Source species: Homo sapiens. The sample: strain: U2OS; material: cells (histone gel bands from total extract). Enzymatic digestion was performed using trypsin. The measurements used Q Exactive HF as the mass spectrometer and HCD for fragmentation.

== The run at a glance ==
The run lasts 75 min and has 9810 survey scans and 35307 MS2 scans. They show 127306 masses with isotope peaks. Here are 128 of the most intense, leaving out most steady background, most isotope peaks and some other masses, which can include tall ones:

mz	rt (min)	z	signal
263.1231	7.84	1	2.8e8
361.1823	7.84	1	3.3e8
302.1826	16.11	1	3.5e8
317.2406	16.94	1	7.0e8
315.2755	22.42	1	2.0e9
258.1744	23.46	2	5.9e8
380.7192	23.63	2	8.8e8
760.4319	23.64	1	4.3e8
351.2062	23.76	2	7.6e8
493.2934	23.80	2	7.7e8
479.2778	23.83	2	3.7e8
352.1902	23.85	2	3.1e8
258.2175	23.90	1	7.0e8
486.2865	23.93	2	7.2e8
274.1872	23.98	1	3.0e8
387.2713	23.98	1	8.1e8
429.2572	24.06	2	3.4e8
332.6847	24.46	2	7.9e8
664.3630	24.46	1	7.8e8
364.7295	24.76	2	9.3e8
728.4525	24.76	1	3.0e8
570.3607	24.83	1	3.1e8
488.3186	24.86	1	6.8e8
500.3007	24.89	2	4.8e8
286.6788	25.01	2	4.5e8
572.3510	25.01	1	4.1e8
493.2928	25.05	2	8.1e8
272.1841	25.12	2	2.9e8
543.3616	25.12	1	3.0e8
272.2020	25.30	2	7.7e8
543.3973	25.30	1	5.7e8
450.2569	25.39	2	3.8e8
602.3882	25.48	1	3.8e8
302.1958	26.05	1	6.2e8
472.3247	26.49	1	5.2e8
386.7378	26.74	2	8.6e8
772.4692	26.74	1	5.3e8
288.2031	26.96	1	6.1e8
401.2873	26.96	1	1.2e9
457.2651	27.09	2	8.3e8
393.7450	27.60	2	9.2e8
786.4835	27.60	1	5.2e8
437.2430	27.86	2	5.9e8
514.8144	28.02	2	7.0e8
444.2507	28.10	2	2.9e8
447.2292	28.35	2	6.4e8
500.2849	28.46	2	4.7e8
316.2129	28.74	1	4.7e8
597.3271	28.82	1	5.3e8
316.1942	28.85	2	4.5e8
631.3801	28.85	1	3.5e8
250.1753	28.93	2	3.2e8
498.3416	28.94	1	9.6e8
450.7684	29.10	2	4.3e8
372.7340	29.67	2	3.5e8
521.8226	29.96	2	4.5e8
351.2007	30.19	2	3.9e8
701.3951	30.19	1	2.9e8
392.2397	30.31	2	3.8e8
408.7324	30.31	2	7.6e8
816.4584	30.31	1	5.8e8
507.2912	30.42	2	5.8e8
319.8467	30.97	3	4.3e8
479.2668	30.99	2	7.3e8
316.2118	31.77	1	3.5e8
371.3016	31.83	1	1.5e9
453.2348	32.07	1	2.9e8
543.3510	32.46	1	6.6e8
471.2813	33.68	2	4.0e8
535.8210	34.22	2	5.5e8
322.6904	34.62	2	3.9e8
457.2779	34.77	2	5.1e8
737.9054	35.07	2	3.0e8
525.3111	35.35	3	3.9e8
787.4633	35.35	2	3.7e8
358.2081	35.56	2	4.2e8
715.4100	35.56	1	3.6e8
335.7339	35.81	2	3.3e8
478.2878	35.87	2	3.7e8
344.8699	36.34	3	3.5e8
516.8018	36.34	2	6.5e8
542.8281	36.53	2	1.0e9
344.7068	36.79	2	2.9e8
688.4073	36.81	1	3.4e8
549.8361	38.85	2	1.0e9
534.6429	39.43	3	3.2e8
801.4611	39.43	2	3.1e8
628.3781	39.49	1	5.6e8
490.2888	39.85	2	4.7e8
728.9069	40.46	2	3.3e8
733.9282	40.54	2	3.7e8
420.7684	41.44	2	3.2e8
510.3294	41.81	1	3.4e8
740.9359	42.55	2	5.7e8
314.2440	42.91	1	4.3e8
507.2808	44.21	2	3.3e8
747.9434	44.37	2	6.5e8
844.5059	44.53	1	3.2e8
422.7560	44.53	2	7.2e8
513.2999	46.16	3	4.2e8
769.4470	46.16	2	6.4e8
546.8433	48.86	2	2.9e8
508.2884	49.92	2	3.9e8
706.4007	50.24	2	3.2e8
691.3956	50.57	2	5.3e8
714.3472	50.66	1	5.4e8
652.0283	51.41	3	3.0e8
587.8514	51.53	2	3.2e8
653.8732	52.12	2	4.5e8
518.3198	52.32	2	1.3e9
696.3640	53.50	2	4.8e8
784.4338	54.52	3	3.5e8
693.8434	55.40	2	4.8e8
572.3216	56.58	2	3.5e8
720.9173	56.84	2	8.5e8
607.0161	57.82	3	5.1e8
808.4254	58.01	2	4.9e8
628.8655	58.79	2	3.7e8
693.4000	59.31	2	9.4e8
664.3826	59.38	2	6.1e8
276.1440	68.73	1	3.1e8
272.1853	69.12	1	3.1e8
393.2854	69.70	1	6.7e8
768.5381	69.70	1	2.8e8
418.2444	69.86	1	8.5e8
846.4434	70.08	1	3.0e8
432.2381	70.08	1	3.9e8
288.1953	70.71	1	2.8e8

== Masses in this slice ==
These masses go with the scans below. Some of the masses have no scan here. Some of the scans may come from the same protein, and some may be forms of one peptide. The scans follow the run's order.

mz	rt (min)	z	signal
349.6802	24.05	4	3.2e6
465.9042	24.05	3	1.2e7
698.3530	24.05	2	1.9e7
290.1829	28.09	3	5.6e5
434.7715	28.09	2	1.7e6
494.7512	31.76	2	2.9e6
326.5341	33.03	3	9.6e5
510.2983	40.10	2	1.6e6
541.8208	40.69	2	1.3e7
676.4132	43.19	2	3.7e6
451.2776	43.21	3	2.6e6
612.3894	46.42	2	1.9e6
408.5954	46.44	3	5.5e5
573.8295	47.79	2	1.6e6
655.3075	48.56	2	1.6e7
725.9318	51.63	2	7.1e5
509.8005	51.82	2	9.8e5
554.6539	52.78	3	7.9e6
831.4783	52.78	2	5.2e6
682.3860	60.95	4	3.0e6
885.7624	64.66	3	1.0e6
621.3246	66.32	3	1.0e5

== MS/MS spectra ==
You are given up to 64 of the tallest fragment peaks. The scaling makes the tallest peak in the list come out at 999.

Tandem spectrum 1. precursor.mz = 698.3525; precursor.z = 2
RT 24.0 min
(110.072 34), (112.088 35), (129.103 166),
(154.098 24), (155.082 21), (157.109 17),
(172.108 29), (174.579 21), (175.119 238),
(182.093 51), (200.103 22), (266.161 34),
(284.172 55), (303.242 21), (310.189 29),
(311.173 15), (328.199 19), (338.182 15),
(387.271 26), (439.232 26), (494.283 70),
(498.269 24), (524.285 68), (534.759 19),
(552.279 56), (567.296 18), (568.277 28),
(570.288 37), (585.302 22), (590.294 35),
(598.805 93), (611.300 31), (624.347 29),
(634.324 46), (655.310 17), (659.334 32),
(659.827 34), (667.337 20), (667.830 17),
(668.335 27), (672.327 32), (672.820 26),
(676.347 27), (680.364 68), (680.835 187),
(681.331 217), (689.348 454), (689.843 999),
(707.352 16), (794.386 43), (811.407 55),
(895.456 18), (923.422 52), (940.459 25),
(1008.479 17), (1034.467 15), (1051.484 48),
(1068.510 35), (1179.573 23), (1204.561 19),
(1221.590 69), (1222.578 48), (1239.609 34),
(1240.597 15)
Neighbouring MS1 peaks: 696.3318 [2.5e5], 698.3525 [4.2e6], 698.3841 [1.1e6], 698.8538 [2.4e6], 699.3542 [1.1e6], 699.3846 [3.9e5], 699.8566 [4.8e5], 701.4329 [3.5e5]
Peak assignments:
689.843	precursor-17^2+
689.348	precursor-18^2+
175.119	y1
598.805	y9^2+
494.283	y3
1221.590	b10
811.407	y6
923.422	y7-17
182.093	b2-18
1051.484	y8-17
634.324	y10^2+
794.386	y6-17
1068.510	y8
112.088	immonium R-17
590.294	y9-17^2+
672.327	b6
611.300	b10^2+
172.108	a2
310.189	b3-18
568.277	b5-17
439.232	b4-17
940.459	y7
1179.573	y9-17
585.302	b5
200.103	b2
534.759	y8^2+
328.199	b3
1204.561	b10-17
567.296	b5-18
655.310	b6-17
157.109	y1-18
707.352	y5-17
311.173	b3-17
Best candidate: QAKQESTEYRR, 99%

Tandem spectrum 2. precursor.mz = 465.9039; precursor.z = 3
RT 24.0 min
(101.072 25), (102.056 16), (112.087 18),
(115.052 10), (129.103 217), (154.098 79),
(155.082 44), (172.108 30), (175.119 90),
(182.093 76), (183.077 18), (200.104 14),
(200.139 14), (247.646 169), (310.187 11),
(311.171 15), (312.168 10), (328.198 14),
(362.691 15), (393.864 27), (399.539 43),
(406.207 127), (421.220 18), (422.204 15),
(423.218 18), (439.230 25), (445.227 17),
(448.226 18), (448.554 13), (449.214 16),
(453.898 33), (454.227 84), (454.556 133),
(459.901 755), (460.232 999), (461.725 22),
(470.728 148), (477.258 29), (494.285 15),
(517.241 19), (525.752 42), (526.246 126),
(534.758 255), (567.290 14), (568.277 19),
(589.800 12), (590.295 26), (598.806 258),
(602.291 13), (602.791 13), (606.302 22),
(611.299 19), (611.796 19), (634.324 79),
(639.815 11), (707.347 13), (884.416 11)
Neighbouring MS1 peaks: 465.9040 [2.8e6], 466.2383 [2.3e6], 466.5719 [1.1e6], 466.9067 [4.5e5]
Same neutral mass as scan 1, at another charge and at about the same time. Shared peaks include scan 1's b2, b3, b10^2+, y1, y3, y8^2+, y9^2+ and y10^2+.
Peak assignments:
460.232	precursor-17^3+
459.901	precursor-18^3+
598.806	y9^2+
534.758	y8^2+
247.646	y3^2+
470.728	y7^2+
406.207	y6^2+
526.246	y8-17^2+
175.119	y1
634.324	y10^2+
182.093	b2-18
399.539	y9^3+
525.752	y8-18^2+
172.108	a2
477.258	y3-17
590.295	y9-17^2+
101.072	a1
439.230	b4-17
606.302	y4-17
461.725	y7-18^2+
611.796	b10^2+ iso1
568.277	b5-17
611.299	b10^2+
112.087	immonium R-17
183.077	b2-17
423.218	y10^3+
102.056	immonium E
449.214	int. EYR
311.171	b3-17
362.691	y5^2+
494.285	y3
200.139	int. AK
200.104	b2
328.198	b3
567.290	b5-18
602.791	b10-18^2+ iso1
602.291	b10-18^2+
707.347	y5-17
589.800	y9-18^2+
310.187	b3-18
884.416	b8-18
312.168	y4^2+
Best candidate: QAKQESTEYRR, 99%

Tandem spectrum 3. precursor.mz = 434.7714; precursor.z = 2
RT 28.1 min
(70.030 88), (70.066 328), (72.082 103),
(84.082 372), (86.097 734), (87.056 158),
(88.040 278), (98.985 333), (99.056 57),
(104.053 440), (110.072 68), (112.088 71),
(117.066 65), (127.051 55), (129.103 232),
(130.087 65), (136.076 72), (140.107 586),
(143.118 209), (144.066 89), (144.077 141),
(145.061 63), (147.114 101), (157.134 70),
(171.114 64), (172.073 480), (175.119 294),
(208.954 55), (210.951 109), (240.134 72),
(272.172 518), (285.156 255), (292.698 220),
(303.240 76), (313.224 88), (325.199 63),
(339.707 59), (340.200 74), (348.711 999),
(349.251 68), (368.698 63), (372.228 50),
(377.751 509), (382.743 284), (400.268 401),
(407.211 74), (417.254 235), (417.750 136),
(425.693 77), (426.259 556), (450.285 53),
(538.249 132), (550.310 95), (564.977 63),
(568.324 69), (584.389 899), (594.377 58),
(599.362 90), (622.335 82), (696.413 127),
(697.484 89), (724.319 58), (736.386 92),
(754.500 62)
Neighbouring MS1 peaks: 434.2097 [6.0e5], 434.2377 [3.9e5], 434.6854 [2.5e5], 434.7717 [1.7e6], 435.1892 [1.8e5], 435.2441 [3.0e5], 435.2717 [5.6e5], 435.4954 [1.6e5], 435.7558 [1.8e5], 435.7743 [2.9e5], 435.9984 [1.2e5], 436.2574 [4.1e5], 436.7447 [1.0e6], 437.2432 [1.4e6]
Peak assignments:
584.389	y4
86.097	immonium L/I
426.259	precursor-17^2+
272.172	y2
377.751	y6^2+
172.073	b2
400.268	y3
84.082	immonium K-17
70.066	immonium P
175.119	y1
285.156	b3
292.698	y4^2+
143.118	int. GI-28
87.056	a1
144.077	a2
313.224	int. K[+56.0262]K
112.088	immonium R-17
171.114	int. GI
754.500	y6
Best candidate: NGIK[+56.0262]KPR, 90%

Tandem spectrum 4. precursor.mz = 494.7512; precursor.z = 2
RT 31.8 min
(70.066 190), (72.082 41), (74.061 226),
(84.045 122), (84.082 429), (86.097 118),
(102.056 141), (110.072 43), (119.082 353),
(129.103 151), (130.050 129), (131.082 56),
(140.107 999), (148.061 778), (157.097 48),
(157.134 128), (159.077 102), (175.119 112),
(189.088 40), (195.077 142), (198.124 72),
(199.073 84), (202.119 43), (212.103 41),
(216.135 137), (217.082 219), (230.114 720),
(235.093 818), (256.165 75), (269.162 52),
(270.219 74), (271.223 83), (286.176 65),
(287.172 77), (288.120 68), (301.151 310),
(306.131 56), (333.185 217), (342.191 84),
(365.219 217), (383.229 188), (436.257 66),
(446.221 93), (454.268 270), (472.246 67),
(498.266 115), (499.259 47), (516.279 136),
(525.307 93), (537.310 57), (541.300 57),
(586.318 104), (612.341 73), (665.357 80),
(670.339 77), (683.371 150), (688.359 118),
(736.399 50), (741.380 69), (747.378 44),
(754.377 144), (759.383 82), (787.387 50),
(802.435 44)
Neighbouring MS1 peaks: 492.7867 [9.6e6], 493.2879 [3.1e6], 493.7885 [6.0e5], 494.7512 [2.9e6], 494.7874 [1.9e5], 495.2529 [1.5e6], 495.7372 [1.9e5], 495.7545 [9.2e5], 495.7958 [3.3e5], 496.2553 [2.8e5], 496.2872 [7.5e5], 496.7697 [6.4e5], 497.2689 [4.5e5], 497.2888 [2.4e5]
Peak assignments:
235.093	y2
148.061	y1
230.114	b2
301.151	b3
454.268	int. APTK[+56.0262]
74.061	a1
217.082	y2-18
333.185	b6-18^2+
365.219	int. PTK[+56.0262]-18
70.066	immonium P
383.229	int. PTK[+56.0262]
683.371	b6
102.056	immonium E
130.050	y1-18
84.045	immonium E-18
688.359	y6
159.077	int. AS
342.191	b6^2+
759.383	y7
665.357	b6-18
670.339	y6-18
256.165	int. K[+56.0262]A
741.380	y7-18
288.120	y3-18
472.246	y4-18
286.176	int. TK[+56.0262]
541.300	int. PTK[+56.0262]AS
306.131	y3
131.082	int. AS-28
736.399	b7-18
202.119	a2
212.103	b2-18
Best candidate: TQAPTK[+56.0262]ASE, 90%

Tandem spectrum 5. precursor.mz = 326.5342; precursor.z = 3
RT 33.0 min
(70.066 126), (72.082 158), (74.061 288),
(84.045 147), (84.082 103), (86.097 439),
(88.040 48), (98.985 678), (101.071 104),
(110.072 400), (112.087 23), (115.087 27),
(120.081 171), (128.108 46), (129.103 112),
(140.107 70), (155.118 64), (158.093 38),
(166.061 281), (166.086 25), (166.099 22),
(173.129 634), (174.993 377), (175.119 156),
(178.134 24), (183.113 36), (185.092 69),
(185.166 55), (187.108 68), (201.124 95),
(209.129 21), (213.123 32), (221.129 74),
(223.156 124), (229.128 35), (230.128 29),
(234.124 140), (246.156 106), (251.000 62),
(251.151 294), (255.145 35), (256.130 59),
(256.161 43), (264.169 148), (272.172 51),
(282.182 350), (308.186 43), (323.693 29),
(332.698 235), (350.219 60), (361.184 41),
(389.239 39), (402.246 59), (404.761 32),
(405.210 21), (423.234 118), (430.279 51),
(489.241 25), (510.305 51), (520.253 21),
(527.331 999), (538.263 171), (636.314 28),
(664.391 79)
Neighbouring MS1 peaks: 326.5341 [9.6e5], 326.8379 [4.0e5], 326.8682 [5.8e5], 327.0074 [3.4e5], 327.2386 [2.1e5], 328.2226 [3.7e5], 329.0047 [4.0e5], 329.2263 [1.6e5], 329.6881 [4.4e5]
Peak assignments:
527.331	y4
173.129	a2
86.097	immonium L/I
110.072	immonium H
282.182	int. PK[+56.0262]
251.151	int. IH
74.061	a1
332.698	y5^2+
72.082	immonium V
175.119	y1
264.169	y4^2+
70.066	immonium P
223.156	int. IH-28
246.156	y2
201.124	b2
664.391	y5
350.219	int. VIH
402.246	b7^2+
430.279	y3
510.305	y4-17
389.239	y6^2+
158.093	y1-17
183.113	b2-18
229.128	y2-17
112.087	immonium R-17
Best candidate: TVIHPK[+56.0262]AR, 90%

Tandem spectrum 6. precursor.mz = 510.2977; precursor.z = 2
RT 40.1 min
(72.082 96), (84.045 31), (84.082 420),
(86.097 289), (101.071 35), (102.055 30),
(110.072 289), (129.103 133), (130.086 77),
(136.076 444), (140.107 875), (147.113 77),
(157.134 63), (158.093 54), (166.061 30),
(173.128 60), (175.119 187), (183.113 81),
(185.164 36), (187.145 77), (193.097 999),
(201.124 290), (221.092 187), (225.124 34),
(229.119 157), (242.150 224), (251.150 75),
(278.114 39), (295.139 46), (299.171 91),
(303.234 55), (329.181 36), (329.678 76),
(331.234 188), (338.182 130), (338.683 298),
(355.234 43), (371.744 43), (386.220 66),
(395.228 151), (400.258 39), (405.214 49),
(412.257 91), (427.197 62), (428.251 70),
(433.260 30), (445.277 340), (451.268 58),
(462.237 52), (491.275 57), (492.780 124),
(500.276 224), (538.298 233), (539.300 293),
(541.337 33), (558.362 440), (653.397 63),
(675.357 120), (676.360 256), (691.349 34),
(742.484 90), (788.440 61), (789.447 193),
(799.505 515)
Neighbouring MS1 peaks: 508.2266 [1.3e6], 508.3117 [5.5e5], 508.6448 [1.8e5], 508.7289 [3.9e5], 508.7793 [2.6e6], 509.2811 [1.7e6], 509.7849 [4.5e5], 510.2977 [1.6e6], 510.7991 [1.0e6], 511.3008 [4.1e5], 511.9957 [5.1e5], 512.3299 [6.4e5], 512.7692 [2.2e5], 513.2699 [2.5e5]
Peak assignments:
193.097	a2
799.505	y6
136.076	immonium Y
558.362	y4
84.082	immonium K-17
445.277	y3
86.097	immonium L/I
331.234	y2
221.092	b2
129.103	y1-18
412.257	int. K[+56.0262]IN
742.484	y5
147.113	y1
130.086	y1-17
428.251	y3-17
462.237	b4
405.214	int. YGK[+56.0262]
371.744	y5^2+
355.234	int. GK[+56.0262]I
278.114	b3
400.258	y6^2+
541.337	y4-17
Best candidate: GYGK[+56.0262]INK[+56.0262]K, 90%

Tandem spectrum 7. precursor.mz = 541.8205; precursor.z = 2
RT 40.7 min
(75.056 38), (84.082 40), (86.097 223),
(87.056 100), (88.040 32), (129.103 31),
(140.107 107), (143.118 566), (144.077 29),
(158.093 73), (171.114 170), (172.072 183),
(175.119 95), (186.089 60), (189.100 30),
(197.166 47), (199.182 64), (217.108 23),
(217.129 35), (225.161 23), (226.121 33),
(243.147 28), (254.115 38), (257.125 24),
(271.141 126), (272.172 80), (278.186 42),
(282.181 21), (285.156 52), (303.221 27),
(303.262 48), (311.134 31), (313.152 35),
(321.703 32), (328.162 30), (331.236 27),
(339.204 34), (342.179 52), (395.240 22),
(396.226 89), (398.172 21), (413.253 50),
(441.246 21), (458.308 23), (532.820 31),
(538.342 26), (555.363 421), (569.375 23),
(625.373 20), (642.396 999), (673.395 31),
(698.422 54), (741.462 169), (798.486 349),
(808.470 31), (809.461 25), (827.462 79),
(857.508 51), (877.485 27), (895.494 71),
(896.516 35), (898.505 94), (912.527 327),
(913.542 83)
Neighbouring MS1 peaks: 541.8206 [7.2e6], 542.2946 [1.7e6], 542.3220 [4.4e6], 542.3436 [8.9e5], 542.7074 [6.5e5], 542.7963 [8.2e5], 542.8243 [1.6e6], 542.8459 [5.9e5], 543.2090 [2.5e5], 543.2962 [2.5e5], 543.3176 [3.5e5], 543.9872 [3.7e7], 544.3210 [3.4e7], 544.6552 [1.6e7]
Peak assignments:
642.396	y5
143.118	a2
555.363	y4
798.486	y7
912.527	y8
86.097	immonium L/I
172.072	int. NG
171.114	b2
741.462	y6
271.141	int. NGV
87.056	immonium N
175.119	y1
396.226	b8-18^2+
158.093	y1-17
895.494	y8-17
285.156	b3
342.179	b4
413.253	a5
321.703	y5^2+
532.820	precursor-18^2+
144.077	int. NG-28
538.342	y4-17
809.461	b8
458.308	y3
441.246	b5
282.181	int. PK[+56.0262]
625.373	y5-17
Best candidate: GINGVSPK[+56.0262]VR, 90%

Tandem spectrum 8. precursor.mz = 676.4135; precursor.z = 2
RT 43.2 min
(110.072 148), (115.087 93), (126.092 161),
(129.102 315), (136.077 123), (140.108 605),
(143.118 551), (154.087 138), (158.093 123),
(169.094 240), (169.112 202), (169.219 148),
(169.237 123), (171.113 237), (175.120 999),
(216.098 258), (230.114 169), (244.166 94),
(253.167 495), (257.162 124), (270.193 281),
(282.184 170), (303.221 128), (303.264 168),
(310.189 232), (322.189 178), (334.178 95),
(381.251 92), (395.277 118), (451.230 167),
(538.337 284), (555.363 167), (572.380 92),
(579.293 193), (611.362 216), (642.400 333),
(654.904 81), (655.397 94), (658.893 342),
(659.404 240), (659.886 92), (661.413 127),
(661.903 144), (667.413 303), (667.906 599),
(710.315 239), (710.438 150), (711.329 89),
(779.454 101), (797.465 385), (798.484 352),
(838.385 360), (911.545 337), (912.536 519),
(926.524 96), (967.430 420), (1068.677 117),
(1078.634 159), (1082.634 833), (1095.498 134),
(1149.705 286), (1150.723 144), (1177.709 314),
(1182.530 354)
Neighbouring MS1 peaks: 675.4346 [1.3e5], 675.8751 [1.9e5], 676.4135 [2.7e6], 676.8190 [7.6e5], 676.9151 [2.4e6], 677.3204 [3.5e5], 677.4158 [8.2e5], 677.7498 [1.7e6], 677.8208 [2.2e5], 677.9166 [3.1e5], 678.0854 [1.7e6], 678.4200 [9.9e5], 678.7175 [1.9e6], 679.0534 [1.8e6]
Relative to scan 7, this peptide measures about 269.19 Da heavier. Shared peaks include scan 7's y1, y4, y5, y7 and y8. Moved by the same mass: that scan's b4 to 611.362 (b6 here), b5 to 710.438 (b7 here), b8 to 1078.634 (b10 here).
Peak assignments:
175.120	y1
1082.634	y10
667.906	precursor-17^2+
143.118	int. GI-28
912.536	y8
253.167	b2-17
797.465	b8
798.484	y7
642.400	y5
1177.709	b11
667.413	precursor-18^2+
538.337	y4-17
270.193	b2
171.113	int. GI
310.189	b3-17
611.362	b6
282.184	int. PK[+56.0262]
555.363	y4
1078.634	b10
710.438	b7
257.162	y2-17
158.093	y1-17
779.454	b8-18
381.251	int. PK[+56.0262]V
Best candidate: IRGINGVSPK[+56.0262]VR, 90%

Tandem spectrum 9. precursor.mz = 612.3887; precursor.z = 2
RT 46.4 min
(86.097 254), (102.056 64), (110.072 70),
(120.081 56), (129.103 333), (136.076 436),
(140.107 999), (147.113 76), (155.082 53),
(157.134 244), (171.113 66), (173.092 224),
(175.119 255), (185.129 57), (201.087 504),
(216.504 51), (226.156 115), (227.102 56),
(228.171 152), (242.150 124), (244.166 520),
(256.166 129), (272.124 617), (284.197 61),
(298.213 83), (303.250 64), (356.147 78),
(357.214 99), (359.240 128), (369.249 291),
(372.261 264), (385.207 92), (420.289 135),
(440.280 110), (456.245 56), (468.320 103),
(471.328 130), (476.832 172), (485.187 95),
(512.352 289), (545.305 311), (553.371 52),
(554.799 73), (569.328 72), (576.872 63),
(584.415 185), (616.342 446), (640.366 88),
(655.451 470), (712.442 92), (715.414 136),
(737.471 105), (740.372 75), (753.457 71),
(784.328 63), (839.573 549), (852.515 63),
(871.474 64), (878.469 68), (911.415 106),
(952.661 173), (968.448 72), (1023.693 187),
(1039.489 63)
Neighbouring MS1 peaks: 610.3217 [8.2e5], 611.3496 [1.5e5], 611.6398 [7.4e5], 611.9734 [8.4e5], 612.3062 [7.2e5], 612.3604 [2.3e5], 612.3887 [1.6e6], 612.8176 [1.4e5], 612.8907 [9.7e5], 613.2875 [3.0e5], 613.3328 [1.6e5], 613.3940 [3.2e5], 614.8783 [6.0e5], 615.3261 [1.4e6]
Peak assignments:
272.124	b3
839.573	y7
244.166	y2
201.087	b2
655.451	y6
129.103	y1-18
369.249	int. AIK[+56.0262]
512.352	y9^2+
372.261	y3
86.097	immonium L/I
157.134	int. AI-28
173.092	a2
1023.693	y9
584.415	y5
952.661	y8
476.832	y8^2+
228.171	int. VK
420.289	y7^2+
471.328	y4
256.166	int. K[+56.0262]A
226.156	y2-18
468.320	y8-17^2+
357.214	a4
385.207	b4
640.366	b6
298.213	int. IK[+56.0262]
147.113	y1
569.328	b5
753.457	b7
102.056	immonium E
576.872	y10^2+
852.515	b8
284.197	y5-17^2+
185.129	int. AI
Best candidate: AEAIK[+56.0262]ALVKPK, 90%

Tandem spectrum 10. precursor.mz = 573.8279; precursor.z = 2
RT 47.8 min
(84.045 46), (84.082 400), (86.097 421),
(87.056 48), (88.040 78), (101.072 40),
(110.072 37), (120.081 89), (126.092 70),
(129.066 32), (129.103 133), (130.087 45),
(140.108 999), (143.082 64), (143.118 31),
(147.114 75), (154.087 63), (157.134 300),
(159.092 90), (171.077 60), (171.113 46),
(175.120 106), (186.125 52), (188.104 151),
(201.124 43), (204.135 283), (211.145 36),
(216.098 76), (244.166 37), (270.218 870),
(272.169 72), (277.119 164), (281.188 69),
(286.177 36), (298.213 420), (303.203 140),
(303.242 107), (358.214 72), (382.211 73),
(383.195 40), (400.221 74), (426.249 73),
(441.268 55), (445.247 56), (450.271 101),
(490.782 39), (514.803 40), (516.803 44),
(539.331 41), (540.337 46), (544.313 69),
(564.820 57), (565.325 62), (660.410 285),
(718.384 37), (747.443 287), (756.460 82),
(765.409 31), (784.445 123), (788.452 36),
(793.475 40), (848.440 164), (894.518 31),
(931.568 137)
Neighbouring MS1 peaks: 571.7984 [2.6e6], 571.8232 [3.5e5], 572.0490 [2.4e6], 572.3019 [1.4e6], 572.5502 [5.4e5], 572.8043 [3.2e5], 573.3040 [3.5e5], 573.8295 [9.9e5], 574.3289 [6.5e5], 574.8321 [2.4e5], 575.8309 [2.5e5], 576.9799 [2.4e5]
Peak assignments:
86.097	immonium L/I
84.082	immonium K-17
747.443	y7
660.410	y6
204.135	y2
188.104	a2
303.203	y3
931.568	y8
129.103	y1-18
450.271	y4
120.081	immonium F
216.098	b2
147.114	y1
400.221	b3
382.211	b3-18
358.214	int. PLF
565.325	precursor-18^2+ iso1
564.820	precursor-18^2+
445.247	int. SPLF
186.125	y2-18
87.056	a1
130.087	y1-17
383.195	b3-17
286.177	y3-17
Best candidate: NTK[+56.0262]SPLFVGK, 90%

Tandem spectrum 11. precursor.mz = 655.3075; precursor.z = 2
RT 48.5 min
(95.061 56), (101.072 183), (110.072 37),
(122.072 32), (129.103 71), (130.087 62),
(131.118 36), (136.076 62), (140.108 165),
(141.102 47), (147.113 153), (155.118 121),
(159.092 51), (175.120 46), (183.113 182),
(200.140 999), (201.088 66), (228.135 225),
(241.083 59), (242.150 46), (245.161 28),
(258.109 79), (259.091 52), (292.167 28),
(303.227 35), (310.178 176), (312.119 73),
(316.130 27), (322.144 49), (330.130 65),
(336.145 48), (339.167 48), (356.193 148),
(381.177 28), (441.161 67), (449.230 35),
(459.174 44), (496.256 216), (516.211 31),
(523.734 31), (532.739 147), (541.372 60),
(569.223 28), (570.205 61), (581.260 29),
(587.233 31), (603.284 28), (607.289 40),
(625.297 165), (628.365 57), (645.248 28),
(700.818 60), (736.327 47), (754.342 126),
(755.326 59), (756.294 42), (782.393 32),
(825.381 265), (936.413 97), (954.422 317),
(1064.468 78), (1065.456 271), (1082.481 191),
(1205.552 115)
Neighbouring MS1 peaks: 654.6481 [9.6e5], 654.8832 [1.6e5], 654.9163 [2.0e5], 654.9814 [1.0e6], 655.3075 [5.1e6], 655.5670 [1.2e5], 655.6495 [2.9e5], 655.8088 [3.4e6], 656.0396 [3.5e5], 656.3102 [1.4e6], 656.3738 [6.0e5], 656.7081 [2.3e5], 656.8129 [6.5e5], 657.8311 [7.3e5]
Peak assignments:
200.140	a2
954.422	y7
1065.456	y8-17
825.381	y6
228.135	b2
496.256	y3
1082.481	y8
101.072	immonium Q
310.178	y2
625.297	y4
147.113	y1
356.193	b3
532.739	y8-18^2+
754.342	y5
936.413	y7-18
258.109	int. QE
1064.468	y8-18
312.119	int. EAE-18
129.103	y1-18
201.088	int. EA
330.130	int. EAE
136.076	immonium Y
130.087	y1-17
241.083	int. EE-18
259.091	int. EE
159.092	immonium W
339.167	b3-17
736.327	y5-18
242.150	int. LQ
459.174	int. EAEE
607.289	y4-18
516.211	int. AEEW
292.167	y2-18
316.130	int. EW
Best candidate: NLQEAEEWYK, 99%

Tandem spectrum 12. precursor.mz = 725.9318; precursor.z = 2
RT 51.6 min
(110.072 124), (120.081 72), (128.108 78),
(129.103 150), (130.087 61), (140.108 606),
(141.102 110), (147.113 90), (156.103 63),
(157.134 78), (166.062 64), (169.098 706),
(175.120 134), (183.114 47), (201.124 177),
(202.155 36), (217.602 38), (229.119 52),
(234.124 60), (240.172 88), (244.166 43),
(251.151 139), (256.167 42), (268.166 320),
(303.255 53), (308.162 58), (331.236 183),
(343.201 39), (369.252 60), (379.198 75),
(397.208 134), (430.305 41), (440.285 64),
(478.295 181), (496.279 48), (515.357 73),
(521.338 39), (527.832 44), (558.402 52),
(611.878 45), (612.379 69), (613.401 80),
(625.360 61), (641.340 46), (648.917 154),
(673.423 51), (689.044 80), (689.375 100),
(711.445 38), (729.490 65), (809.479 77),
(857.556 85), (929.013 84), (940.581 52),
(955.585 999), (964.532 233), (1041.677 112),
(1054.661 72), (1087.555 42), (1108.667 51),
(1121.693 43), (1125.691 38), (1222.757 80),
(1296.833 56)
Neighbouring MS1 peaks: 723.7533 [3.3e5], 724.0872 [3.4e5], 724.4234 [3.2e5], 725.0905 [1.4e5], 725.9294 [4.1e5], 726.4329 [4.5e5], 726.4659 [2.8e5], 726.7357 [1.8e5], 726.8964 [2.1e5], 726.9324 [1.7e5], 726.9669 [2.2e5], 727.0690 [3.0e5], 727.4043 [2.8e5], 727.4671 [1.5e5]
Peak assignments:
955.585	y7
268.166	int. VPA
331.236	y2
478.295	y7^2+
201.124	a2
129.103	y1-18
397.208	b4
147.113	y1
1222.757	y10
809.479	int. PETLK[+56.0262]K[+56.0262]
379.198	b4-18
515.357	y3
1054.661	y8
729.490	y5
625.360	int. PETLK[+56.0262]
130.087	y1-17
308.162	b3-18
229.119	b2
1108.667	y9-17
496.279	b5
611.878	y10^2+
527.832	y8^2+
1125.691	y9
Best candidate: EVPAVPETLK[+56.0262]K[+56.0262]K, 90%

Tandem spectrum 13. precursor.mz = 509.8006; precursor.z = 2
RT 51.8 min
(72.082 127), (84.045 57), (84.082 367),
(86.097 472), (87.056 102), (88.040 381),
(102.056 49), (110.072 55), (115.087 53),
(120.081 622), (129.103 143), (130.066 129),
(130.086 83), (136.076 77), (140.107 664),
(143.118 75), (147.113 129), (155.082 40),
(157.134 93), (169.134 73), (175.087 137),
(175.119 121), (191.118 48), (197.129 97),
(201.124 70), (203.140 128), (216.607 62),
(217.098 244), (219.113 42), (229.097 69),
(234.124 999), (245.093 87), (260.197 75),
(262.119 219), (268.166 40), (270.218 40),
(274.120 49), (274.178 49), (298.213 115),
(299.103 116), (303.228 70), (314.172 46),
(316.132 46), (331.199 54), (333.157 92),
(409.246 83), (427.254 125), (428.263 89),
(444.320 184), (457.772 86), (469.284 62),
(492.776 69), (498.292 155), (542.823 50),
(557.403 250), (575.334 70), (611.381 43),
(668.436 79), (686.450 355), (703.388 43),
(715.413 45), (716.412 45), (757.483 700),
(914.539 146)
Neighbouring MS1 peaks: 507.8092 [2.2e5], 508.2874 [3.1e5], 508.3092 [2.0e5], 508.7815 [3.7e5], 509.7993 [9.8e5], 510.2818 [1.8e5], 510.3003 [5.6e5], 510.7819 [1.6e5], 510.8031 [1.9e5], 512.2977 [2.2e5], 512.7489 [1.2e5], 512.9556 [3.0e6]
Peak assignments:
234.124	a2
757.483	y6
120.081	immonium F
86.097	immonium L/I
84.082	immonium K-17
686.450	y5
557.403	y4
262.119	b2
444.320	y3
498.292	int. AELK[+56.0262]
129.103	y1-18
147.113	y1
427.254	int. ELK[+56.0262]
298.213	int. LK[+56.0262]
87.056	a1
333.157	b3
245.093	b2-17
130.086	y1-17
409.246	int. ELK[+56.0262]-18
668.436	y5-18
260.197	y2
84.045	immonium E-18
102.056	immonium E
191.118	int. FA-28
316.132	b3-17
314.172	int. AEL
219.113	int. FA
270.218	int. LK[+56.0262]-28
Best candidate: NFAELK[+56.0262]IK, 90%

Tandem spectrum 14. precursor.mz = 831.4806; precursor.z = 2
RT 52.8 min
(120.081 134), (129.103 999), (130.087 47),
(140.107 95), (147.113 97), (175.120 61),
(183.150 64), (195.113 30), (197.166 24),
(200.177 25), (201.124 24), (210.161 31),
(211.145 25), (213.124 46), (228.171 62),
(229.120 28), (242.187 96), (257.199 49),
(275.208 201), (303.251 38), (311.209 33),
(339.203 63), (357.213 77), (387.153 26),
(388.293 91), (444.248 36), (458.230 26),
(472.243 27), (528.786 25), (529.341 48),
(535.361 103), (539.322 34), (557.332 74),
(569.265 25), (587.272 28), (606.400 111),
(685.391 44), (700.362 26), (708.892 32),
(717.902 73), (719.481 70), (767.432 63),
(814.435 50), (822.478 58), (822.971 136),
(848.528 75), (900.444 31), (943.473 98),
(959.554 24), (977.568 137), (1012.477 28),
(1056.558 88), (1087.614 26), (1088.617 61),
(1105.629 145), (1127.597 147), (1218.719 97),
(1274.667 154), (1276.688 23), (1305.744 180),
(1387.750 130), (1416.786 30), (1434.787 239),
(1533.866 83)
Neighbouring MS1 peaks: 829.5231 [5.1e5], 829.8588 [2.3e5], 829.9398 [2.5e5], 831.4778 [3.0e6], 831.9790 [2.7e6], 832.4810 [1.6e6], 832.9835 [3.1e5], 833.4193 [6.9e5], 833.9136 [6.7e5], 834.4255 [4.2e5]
Peak assignments:
129.103	y1-18
1434.787	y12
275.208	y2
1305.744	y11
1274.667	b11
1127.597	b10
1105.629	y9
977.568	y8
822.971	precursor-17^2+
120.081	immonium F
1387.750	b12
606.400	y5
535.361	y4
943.473	b8
1218.719	y10
147.113	y1
242.187	int. LK
388.293	y3
1056.558	b9
1533.866	y13
357.213	b3
848.528	y7
557.332	b5
717.902	y12^2+
719.481	y6
339.203	b3-18
767.432	y13^2+
228.171	b2
822.478	precursor-18^2+
814.435	b7
257.199	y2-18
130.087	y1-17
685.391	b6
444.248	b4
539.322	b5-18
708.892	y12-18^2+
210.161	b2-18
1416.786	y12-18
229.120	int. VE
472.243	b8^2+
387.153	int. QEE
1087.614	y9-18
211.145	b2-17
528.786	b9^2+
200.177	a2
201.124	int. SL
959.554	y8-18
Best candidate: KVESLQEEIAFLKK, 99%

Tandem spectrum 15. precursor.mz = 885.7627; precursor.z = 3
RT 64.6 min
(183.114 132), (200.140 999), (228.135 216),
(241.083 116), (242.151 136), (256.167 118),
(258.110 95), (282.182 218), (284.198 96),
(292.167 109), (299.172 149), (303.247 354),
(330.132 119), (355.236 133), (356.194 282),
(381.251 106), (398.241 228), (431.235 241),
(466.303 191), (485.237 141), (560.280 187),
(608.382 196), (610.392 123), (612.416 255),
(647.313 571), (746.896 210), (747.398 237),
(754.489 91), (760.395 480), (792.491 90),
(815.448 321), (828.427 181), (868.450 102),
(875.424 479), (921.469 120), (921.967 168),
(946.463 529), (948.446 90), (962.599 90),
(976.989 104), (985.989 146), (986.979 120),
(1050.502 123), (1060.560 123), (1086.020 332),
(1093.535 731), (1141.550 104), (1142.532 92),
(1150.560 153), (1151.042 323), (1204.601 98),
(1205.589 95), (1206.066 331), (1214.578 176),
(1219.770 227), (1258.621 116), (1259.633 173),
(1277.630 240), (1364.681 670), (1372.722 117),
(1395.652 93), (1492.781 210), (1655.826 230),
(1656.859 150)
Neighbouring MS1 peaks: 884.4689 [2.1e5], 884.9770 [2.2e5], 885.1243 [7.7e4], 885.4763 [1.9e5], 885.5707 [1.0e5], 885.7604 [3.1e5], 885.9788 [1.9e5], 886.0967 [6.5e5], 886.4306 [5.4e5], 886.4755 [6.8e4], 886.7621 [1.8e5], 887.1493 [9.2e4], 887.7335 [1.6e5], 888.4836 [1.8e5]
Compared with scan 11, the neutral mass is about 1345.67 Da heavier. Shared peaks include that scan's b2 and b3. Shifted by that mass: that scan's y1 to 1492.781 (y13 here), y2 to 1655.826 (y14 here).
Peak assignments:
200.140	a2
1093.535	y10
1364.681	y12
647.313	y6
946.463	y9
760.395	y7
875.424	y8
1086.020	y18^2+
1206.066	y20-17^2+
356.194	b3
431.235	y4
747.398	y13^2+ iso1
1655.826	y14
228.135	b2
746.896	y13^2+
1492.781	y13
560.280	y5
828.427	y14^2+
1214.578	y20^2+
1259.633	y11-18
921.967	y15^2+ iso1
1150.560	y19^2+
985.989	y16^2+
485.237	b4
242.151	int. LQ
1050.502	y17^2+
921.469	y15^2+
330.132	int. EAE
292.167	int. YK
976.989	y16-18^2+
1141.550	y19-18^2+
258.110	int. QE
1205.589	y20-18^2+
948.446	b15^2+
Best candidate: NLQEAEEWYKSK[+56.0262]FADLSEAANR, 75%; NLQEAEEWYK[+56.0262]SKFADLSEAANR, 10%; another sequence or form, 15%
The site of the modification is ambiguous.

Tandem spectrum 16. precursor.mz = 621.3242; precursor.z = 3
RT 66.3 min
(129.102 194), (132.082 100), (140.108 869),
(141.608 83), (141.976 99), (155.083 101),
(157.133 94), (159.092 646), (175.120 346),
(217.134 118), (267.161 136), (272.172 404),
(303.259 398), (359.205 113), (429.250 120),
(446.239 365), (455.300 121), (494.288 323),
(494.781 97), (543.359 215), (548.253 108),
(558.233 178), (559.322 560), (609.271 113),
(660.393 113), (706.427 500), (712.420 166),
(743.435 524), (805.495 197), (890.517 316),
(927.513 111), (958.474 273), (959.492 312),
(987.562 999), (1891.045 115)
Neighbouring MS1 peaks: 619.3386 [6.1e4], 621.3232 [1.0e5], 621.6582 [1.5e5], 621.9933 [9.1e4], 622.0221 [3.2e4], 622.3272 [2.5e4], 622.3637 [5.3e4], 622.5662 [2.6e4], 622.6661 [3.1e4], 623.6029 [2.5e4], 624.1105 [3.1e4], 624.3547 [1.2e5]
Peak assignments:
987.562	y8
159.092	immonium W
559.322	y5
743.435	y6
272.172	y2
446.239	y4
175.120	y1
494.288	y8^2+
890.517	y7
558.233	b5-18
429.250	int. PFK[+56.0262]
359.205	y3
Best candidate: EANNFLWPFK[+56.0262]LSSPR, 90%

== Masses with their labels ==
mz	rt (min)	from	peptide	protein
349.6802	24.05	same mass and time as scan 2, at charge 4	QAKQESTEYRR	VIM
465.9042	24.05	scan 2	QAKQESTEYRR	VIM
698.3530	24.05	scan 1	QAKQESTEYRR	VIM
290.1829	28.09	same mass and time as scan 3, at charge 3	NGIK[+56.0262]KPR	RPL29
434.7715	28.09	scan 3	NGIK[+56.0262]KPR	RPL29
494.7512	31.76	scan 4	TQAPTK[+56.0262]ASE	RPL29
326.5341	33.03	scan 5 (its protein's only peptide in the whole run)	TVIHPK[+56.0262]AR	DCTN6 (rests on one peptide)
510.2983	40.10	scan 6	GYGK[+56.0262]INK[+56.0262]K	RPL7
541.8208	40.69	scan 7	GINGVSPK[+56.0262]VR	RPL7
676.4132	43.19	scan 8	IRGINGVSPK[+56.0262]VR	RPL7
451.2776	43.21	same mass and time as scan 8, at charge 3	IRGINGVSPK[+56.0262]VR	RPL7
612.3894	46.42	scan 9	AEAIK[+56.0262]ALVKPK	RPL29
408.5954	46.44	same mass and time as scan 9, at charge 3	AEAIK[+56.0262]ALVKPK	RPL29
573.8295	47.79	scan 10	NTK[+56.0262]SPLFVGK	SERPINA1 of Bos taurus, a contaminant
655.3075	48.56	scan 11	NLQEAEEWYK	VIM (or a close relative)
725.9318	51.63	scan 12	EVPAVPETLK[+56.0262]K[+56.0262]K	RPL7
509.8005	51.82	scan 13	NFAELK[+56.0262]IK	RPL7
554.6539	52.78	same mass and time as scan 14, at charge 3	KVESLQEEIAFLKK	VIM
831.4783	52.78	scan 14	KVESLQEEIAFLKK	VIM
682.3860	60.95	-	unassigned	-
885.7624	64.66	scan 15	NLQEAEEWYKSK[+56.0262]FADLSEAANR (site uncertain)	VIM
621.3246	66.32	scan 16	EANNFLWPFK[+56.0262]LSSPR	RPL7

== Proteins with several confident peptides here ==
- Scans 1, 2, 11, 14 and 15: 4 peptides of Vimentin (VIM, P08670). These scans cover residues 223-236, 283-304 and 311-321 of its 466 residues. 1 of the peptides could also come from a close relative.
- Scans 3, 4 and 9: 3 peptides of Large ribosomal subunit protein eL29 (RPL29, P47914). These scans cover residues 19-25, 69-79 and 151-159 of its 159 residues.
- Scans 6, 7, 8, 12, 13 and 16: 6 peptides of Large ribosomal subunit protein uL30 (RPL7, P18124). These scans cover residues 10-21, 24-31, 95-106, 158-165 and 203-217 of its 248 residues.